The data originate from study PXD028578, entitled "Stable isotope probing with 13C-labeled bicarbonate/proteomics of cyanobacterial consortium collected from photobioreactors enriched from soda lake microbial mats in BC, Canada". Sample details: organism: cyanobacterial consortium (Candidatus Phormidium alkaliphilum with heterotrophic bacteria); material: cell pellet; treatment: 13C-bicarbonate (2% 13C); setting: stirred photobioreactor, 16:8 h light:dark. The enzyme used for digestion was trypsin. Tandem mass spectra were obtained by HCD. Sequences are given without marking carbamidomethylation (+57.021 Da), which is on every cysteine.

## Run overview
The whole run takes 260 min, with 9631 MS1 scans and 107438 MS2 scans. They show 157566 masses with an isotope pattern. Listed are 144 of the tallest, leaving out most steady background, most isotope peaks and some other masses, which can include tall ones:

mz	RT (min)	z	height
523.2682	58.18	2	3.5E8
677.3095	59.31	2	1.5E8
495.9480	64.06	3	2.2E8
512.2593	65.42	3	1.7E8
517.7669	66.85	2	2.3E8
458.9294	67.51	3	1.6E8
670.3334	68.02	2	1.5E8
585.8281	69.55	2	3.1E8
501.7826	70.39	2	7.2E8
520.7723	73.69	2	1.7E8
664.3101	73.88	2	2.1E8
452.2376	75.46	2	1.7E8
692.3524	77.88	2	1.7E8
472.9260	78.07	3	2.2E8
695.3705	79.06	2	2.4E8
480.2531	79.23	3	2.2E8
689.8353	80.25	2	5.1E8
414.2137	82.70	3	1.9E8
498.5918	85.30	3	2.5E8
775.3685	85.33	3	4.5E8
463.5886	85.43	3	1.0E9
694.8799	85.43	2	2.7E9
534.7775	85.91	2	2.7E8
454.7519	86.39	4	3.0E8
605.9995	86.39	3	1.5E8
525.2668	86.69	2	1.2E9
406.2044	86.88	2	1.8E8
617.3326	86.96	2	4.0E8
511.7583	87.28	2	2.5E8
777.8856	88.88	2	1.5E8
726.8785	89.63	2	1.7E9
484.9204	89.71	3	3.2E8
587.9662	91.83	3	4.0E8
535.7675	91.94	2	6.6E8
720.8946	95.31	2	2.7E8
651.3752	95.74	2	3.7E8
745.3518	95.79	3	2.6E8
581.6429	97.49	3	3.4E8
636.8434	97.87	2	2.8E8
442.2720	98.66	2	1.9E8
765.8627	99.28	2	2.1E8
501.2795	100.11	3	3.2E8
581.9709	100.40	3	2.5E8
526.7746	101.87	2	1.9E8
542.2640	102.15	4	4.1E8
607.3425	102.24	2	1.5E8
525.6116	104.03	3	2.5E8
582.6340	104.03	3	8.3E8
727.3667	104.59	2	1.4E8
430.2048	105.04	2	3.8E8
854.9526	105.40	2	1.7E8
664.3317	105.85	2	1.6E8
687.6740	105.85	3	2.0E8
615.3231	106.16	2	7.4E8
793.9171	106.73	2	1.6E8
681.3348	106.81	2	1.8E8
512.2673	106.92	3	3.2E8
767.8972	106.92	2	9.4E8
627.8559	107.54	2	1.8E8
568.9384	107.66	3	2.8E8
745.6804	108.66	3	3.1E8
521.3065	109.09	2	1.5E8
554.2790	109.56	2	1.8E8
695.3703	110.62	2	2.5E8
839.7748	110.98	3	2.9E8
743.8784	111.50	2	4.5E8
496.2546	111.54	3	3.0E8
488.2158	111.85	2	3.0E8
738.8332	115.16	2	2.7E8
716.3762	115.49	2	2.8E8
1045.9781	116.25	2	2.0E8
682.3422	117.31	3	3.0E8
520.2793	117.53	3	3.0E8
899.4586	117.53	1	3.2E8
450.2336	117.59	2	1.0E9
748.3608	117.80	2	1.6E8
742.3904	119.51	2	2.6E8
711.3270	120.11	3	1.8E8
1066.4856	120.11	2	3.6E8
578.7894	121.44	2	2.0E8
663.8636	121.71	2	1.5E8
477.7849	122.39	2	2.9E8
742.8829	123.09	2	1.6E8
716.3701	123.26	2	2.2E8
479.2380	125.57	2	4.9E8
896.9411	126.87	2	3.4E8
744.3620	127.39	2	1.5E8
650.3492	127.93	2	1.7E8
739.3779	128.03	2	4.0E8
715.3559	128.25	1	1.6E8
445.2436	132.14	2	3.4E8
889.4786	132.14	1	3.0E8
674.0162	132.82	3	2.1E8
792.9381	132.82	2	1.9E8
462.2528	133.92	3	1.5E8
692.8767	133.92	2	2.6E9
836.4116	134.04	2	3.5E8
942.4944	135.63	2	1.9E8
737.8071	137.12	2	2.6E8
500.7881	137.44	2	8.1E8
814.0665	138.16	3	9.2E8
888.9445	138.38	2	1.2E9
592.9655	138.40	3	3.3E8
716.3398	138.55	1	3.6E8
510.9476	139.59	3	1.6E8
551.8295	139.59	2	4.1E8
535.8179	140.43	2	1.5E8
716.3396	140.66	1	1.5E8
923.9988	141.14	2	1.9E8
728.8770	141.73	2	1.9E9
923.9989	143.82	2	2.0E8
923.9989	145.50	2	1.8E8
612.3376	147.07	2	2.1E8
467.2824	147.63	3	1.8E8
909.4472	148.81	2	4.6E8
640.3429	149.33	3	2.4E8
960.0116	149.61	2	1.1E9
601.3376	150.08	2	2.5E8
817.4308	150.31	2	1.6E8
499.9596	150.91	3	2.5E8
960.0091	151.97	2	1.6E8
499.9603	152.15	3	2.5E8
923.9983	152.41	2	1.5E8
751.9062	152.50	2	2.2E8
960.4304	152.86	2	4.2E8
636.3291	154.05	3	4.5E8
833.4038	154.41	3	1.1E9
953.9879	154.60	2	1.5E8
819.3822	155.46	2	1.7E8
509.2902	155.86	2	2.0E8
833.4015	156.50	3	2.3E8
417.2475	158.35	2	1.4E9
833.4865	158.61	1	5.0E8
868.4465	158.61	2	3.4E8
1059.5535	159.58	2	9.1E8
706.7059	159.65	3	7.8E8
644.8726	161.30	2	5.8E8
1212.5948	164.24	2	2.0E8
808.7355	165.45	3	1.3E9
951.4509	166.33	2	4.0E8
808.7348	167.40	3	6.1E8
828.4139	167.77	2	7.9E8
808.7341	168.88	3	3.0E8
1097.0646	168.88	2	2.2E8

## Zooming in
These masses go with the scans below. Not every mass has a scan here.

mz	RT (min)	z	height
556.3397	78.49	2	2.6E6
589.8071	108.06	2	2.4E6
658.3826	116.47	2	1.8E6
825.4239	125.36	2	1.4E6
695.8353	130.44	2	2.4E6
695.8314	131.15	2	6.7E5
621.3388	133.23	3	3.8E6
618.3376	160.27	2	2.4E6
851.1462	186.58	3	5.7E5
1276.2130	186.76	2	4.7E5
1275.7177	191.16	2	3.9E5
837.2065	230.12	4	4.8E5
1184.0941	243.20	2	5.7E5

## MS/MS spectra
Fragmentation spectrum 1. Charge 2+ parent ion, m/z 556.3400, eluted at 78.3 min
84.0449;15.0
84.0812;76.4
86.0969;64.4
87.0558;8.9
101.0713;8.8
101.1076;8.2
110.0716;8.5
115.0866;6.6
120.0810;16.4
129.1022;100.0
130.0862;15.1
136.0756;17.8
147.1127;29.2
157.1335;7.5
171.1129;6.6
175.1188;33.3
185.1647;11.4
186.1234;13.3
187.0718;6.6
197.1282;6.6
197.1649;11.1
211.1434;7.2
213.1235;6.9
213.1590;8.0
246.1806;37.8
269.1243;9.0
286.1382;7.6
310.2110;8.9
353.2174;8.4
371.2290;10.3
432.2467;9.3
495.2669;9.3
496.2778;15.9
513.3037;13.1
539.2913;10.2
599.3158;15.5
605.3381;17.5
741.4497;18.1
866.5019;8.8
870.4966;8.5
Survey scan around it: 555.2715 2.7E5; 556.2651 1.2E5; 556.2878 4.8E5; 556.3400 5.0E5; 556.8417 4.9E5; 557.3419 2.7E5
Suggested sequence: KIEPLVADVK
Conf.: confident
Could also be: -
Peak labels:
- 129.10: y1-H2O
- 84.08: K-NH3 immonium
- 86.10: L/I immonium
- 246.18: y2
- 147.11: y1
- 741.45: y7
- 496.28: PLVAD internal
- 130.09: y1-NH3
- 84.04: E-H2O immonium
- 513.30: y5-H2O
- 371.23: b3
- 432.25: y4
- 310.21: PLV internal
- 866.50: b8
- 870.50: y8
- 353.22: b3-H2O
- 101.11: a1
- 286.14: VAD internal

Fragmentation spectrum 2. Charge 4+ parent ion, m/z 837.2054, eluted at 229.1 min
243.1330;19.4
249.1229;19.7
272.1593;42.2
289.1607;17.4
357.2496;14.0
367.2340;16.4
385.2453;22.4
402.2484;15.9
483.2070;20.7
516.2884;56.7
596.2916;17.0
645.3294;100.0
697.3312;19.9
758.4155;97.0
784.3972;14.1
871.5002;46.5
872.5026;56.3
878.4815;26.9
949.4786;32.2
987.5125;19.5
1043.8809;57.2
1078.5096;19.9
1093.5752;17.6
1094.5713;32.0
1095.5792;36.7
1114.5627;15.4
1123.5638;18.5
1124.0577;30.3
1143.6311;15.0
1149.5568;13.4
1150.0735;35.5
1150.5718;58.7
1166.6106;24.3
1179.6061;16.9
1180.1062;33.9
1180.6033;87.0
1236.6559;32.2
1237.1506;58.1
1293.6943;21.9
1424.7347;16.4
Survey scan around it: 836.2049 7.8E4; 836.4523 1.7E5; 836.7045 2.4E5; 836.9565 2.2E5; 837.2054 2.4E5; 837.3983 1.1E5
Suggested sequence: TIGLLGLTFKPDTDDM[+15.9949]RDAPSLVLIENLNR as its M+2 isotope
Conf.: fairly confident
Could also be: -
Peak labels:
- 645.33: y5
- 758.42: y6
- 1150.57: y20++
- 1237.15: b23++
- 1043.88: y28+++
- 516.29: y4
- 872.50: y7 isotope
- 871.50: y7
- 272.16: b3
- 949.48: y25+++
- 385.25: b4
- 1293.69: b24++
- 249.12: TF internal
- 243.13: IE internal
- 289.16: y2
- 367.23: b4-H2O
- 402.25: y3
- 357.25: a4

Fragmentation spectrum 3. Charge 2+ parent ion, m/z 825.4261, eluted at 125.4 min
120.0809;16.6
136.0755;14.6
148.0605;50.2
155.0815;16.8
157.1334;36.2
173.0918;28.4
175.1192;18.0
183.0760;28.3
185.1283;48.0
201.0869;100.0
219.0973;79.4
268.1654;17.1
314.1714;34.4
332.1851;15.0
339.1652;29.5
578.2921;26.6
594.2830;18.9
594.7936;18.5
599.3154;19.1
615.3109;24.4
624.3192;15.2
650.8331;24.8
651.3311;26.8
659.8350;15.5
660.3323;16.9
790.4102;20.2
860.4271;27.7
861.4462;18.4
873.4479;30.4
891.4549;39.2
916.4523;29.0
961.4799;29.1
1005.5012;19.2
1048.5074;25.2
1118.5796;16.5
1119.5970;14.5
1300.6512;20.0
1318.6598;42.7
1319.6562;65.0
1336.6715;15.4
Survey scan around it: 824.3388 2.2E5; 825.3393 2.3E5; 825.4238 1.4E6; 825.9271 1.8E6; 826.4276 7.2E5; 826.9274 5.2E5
Suggested sequence: EAIPEHITPTGTALAE
Conf.: confident
Could also be: -
Peak labels:
- 201.09: b2
- 219.10: y2
- 1319.66: b13 isotope
- 148.06: y1
- 185.13: AI internal
- 1318.66: b13
- 891.45: b8
- 157.13: AI-CO internal
- 314.17: b3
- 873.45: b8-H2O
- 173.09: a2
- 183.08: b2-H2O
- 860.43: y9
- 651.33: b13-H2O++ isotope
- 578.29: PEHIT internal
- 650.83: b13-H2O++
- 615.31: b12-H2O++
- 790.41: b7
- 1300.65: b13-H2O
- 660.33: b13++ isotope
- 659.84: b13++
- 1336.67: y13
- 624.32: b12++
- 332.19: y3

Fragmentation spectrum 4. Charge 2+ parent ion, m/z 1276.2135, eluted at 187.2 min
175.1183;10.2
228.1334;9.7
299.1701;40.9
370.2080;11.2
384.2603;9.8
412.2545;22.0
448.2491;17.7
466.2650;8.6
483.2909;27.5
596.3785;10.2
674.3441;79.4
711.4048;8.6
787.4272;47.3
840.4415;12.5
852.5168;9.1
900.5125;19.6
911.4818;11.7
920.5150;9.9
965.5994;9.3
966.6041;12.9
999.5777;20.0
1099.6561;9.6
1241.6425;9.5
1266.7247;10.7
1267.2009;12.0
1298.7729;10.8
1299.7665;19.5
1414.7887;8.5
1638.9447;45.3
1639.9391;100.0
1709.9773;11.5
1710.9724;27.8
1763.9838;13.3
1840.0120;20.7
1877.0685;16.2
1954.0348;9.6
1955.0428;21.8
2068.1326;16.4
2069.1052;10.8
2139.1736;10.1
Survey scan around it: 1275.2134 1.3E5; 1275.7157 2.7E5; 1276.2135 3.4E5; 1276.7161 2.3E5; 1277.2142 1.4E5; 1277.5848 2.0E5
Suggested sequence: AINIALDEAPKDSLVVILPESVSR as its M+2 isotope
Conf.: confident
Could also be: -
Peak labels:
- 1639.94: y15 isotope
- 674.34: y6
- 787.43: y7
- 1638.94: y15
- 299.17: b3
- 1710.97: y16 isotope
- 483.29: b5
- 412.25: b4
- 1955.04: y18 isotope
- 999.58: y9
- 900.51: y8
- 1299.77: y12 isotope
- 448.25: y4
- 840.44: b8
- 911.48: b9
- 1709.98: y16
- 1298.77: y12
- 596.38: b6
- 175.12: y1
- 384.26: a4
- 228.13: IN internal
- 1954.03: y18
- 466.27: b5-NH3
- 711.40: b7

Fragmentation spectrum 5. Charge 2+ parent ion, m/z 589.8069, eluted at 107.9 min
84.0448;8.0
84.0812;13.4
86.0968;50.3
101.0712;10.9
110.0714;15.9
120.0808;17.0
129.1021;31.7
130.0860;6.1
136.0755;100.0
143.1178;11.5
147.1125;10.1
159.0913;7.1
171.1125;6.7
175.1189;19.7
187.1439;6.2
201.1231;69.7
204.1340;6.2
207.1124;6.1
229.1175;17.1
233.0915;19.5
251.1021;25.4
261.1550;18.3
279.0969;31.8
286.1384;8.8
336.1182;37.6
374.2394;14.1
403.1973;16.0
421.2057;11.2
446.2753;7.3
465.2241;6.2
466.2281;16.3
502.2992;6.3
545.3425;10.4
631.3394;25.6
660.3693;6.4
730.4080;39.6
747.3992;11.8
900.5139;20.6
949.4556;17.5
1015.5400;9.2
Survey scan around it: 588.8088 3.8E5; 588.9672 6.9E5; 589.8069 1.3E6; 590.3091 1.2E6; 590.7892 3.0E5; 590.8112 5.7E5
Suggested sequence: YDGLVEQLGGK
Conf.: confident
Could also be: -
Peak labels:
- 136.08: Y immonium
- 201.12: VE-CO internal
- 86.10: L/I immonium
- 730.41: y7
- 336.12: b3
- 279.10: b2
- 129.10: y1-H2O
- 631.34: y6
- 251.10: a2
- 900.51: y9
- 261.16: y3
- 229.12: VE internal
- 374.24: y4
- 84.08: K-NH3 immonium
- 143.12: GL-CO internal
- 101.07: Q immonium
- 147.11: y1
- 1015.54: y10
- 286.14: DGL internal
- 84.04: E-H2O immonium
- 171.11: GL internal
- 502.30: y5
- 204.13: y2
- 130.09: y1-NH3

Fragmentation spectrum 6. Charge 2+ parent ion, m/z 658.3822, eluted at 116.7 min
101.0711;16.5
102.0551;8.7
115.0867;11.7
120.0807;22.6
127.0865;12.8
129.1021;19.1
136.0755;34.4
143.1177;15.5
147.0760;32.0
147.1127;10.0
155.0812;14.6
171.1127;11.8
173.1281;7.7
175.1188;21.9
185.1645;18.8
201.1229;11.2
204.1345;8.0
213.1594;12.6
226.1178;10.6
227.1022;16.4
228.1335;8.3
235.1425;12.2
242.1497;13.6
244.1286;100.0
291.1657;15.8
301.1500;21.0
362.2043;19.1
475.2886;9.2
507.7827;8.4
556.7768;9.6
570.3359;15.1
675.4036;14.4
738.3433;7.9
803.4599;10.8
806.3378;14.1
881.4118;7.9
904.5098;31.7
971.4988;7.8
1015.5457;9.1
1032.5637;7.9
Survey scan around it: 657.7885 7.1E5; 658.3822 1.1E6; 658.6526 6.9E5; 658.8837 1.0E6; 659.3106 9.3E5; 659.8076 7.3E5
Suggested sequence: LGLQTQSLIASGK
Conf.: confident
Could also be: -
Peak labels:
- 904.51: y9
- 362.20: y4
- 129.10: y1-H2O
- 101.07: Q immonium
- 291.17: y3
- 143.12: a2
- 675.40: y7
- 171.11: b2
- 803.46: y8
- 147.11: y1
- 475.29: y5
- 1015.55: y10-NH3
- 507.78: y10-H2O++
- 204.13: y2
- 1032.56: y10

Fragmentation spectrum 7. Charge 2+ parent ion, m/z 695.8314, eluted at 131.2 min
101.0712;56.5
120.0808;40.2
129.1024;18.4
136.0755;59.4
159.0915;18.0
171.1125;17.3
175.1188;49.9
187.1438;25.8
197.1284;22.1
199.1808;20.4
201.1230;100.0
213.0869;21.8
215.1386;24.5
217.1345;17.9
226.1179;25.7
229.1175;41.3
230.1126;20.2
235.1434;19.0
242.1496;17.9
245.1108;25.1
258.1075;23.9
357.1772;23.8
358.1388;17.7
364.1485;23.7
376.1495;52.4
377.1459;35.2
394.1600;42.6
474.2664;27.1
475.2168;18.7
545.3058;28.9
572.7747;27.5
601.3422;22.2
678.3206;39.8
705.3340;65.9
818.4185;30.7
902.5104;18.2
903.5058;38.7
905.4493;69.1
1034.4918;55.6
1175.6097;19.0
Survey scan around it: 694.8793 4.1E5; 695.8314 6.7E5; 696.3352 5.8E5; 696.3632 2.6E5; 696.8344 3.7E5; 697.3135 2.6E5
Suggested sequence: N[+0.9840]LQESICAGLER
Conf.: confident
Could also be: -
Peak labels:
- 201.12: a2
- 905.45: y8
- 705.33: y6
- 101.07: Q immonium
- 1034.49: y9
- 175.12: y1
- 229.12: b2
- 818.42: y7
- 545.31: y5
- 572.77: y10-H2O++
- 474.27: y4
- 357.18: b3
- 242.15: AGL internal

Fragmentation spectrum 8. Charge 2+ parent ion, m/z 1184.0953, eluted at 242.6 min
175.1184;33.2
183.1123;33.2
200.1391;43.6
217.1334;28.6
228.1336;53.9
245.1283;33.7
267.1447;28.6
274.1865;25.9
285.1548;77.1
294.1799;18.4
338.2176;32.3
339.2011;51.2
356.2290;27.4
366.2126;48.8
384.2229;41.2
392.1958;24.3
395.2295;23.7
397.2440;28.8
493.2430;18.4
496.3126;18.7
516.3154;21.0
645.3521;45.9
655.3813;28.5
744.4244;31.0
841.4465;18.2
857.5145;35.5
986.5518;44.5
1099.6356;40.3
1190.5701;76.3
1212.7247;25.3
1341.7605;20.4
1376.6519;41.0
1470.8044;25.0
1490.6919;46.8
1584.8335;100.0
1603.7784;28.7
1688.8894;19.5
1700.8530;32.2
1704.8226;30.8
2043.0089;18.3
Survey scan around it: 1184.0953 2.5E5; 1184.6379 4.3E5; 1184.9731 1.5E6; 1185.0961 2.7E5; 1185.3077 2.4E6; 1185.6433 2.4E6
Suggested sequence: GLTPFFTLNWGEYADFLTFK
Conf.: fairly confident
Could also be: -
Peak labels:
- 1190.57: y10
- 1490.69: y12
- 1376.65: y11
- 1704.82: y14
- 1603.78: y13
- 655.38: y5
- 392.20: PFF internal
- 395.23: y3
- 493.24: TPFF internal
- 294.18: y2
- 841.45: y7

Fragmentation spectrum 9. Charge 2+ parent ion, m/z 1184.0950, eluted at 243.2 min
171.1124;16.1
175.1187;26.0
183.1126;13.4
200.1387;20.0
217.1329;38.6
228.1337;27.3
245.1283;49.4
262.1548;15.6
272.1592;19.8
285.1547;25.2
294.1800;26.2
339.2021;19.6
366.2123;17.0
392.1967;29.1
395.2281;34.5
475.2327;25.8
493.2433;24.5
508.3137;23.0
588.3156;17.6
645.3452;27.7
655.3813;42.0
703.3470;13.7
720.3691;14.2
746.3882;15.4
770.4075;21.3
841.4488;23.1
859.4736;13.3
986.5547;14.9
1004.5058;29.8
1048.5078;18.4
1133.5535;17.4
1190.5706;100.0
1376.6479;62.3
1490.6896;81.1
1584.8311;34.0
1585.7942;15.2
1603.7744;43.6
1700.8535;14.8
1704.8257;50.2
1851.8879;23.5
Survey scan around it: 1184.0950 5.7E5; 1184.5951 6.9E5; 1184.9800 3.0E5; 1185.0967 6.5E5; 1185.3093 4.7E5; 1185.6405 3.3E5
The same precursor as scan 8. Shared peaks include that scan's y3, y5, y7, y10, y11, y12, y13 and y14.
Suggested sequence: GLTPFFTLNWGEYADFLTFK
Conf.: fairly confident
Could also be: -
Peak labels:
- 1190.57: y10
- 1490.69: y12
- 1376.65: y11
- 1704.83: y14
- 245.13: PF internal
- 1603.77: y13
- 655.38: y5
- 217.13: PF-CO internal
- 395.23: y3
- 1004.51: y8
- 392.20: PFF internal
- 228.13: LN internal
- 294.18: y2
- 493.24: TPFF internal
- 1851.89: y15
- 841.45: y7
- 508.31: y4
- 770.41: y6
- 200.14: LN-CO internal
- 272.16: b3
- 1048.51: y17++
- 1133.55: y9
- 171.11: b2
- 746.39: b7-H2O
- 720.37: PFFTLN internal
- 859.47: b8-H2O

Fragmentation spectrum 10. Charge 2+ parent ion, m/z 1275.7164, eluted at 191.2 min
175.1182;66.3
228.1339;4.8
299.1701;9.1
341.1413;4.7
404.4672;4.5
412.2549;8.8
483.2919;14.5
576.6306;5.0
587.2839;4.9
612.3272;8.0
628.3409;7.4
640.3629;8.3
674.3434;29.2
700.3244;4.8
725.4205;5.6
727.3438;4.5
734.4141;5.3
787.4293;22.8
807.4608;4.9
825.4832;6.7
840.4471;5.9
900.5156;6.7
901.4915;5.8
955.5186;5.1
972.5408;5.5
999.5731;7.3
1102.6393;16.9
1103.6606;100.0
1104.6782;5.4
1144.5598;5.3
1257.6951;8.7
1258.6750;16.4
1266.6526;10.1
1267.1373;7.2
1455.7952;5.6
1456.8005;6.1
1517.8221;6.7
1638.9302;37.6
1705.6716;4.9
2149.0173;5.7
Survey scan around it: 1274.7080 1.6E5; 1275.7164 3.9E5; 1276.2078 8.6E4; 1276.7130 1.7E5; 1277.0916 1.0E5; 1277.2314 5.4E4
Suggested sequence: AINIALDEAPKDSLVVILPESVSR as its M+1 isotope
Conf.: fairly confident
Could also be: -
Peak labels:
- 175.12: y1
- 1638.93: y15
- 674.34: y6
- 787.43: y7
- 483.29: b5
- 299.17: b3
- 412.25: b4
- 640.36: PKDSLV internal
- 999.57: y9
- 900.52: y8
- 840.45: b8
- 228.13: IN internal

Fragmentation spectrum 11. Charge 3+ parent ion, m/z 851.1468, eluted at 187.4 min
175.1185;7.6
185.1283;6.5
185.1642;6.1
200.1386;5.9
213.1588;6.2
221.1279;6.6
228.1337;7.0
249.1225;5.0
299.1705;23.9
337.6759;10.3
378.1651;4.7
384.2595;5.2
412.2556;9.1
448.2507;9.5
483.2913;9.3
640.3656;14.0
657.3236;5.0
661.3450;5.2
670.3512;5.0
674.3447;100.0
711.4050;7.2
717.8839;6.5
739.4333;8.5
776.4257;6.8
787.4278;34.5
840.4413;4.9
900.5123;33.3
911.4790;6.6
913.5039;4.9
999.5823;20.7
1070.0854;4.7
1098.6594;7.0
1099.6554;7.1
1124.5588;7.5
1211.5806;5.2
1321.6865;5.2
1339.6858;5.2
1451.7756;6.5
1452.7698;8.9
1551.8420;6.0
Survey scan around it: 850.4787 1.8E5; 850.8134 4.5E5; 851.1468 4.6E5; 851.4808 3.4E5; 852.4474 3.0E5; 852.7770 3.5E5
Suggested sequence: AINIALDEAPKDSLVVILPESVSR as its M+2 isotope
Conf.: confident
Could also be: -
Peak labels:
- 674.34: y6
- 787.43: y7
- 900.51: y8
- 299.17: b3
- 999.58: y9
- 640.37: PKDSLV internal
- 337.68: y6++
- 448.25: y4
- 483.29: b5
- 412.26: b4
- 1452.77: b14 isotope
- 175.12: y1
- 711.41: b7
- 1099.66: y10 isotope
- 1098.66: y10
- 228.13: IN internal
- 911.48: b9
- 1451.78: b14
- 185.13: b2
- 213.16: LV internal
- 185.16: LV-CO internal
- 200.14: IN-CO internal
- 384.26: a4
- 657.32: y6-NH3
- 840.44: b8

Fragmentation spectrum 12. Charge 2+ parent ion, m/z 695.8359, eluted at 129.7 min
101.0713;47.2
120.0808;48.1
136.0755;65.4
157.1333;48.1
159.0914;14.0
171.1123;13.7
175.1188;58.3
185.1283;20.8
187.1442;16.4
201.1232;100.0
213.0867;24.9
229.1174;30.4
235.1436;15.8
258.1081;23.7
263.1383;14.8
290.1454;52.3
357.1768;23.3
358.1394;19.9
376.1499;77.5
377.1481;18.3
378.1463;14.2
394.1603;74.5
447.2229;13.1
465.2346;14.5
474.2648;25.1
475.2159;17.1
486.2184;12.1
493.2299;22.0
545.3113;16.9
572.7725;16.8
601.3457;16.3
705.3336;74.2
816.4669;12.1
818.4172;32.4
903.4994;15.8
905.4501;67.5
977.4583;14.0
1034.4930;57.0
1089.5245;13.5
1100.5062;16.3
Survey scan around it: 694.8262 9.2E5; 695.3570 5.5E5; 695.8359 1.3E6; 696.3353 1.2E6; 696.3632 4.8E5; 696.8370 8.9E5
Same precursor as scan 7. Recurring here: scan 7's b2, b3, y1, y4, y6, y7, y8 and y9.
Suggested sequence: N[+0.9840]LQESICAGLER
Conf.: confident
Could also be: -
Peak labels:
- 201.12: a2
- 705.33: y6
- 905.45: y8
- 175.12: y1
- 1034.49: y9
- 101.07: Q immonium
- 818.42: y7
- 229.12: b2
- 474.26: y4
- 258.11: QE internal
- 357.18: b3
- 572.77: y10-H2O++
- 171.11: GL internal
- 486.22: b4

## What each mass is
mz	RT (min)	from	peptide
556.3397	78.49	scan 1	KIEPLVADVK
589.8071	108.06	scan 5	YDGLVEQLGGK
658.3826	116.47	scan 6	LGLQTQSLIASGK
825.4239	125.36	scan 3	EAIPEHITPTGTALAE
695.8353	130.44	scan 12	N[+0.9840]LQESICAGLER
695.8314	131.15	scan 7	N[+0.9840]LQESICAGLER
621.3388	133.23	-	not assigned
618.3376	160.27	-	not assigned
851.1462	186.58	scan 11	AINIALDEAPKDSLVVILPESVSR as its M+2 isotope
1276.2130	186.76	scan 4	AINIALDEAPKDSLVVILPESVSR as its M+2 isotope
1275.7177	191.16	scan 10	AINIALDEAPKDSLVVILPESVSR as its M+1 isotope
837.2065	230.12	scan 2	TIGLLGLTFKPDTDDM[+15.9949]RDAPSLVLIENLNR as its M+2 isotope
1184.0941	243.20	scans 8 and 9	GLTPFFTLNWGEYADFLTFK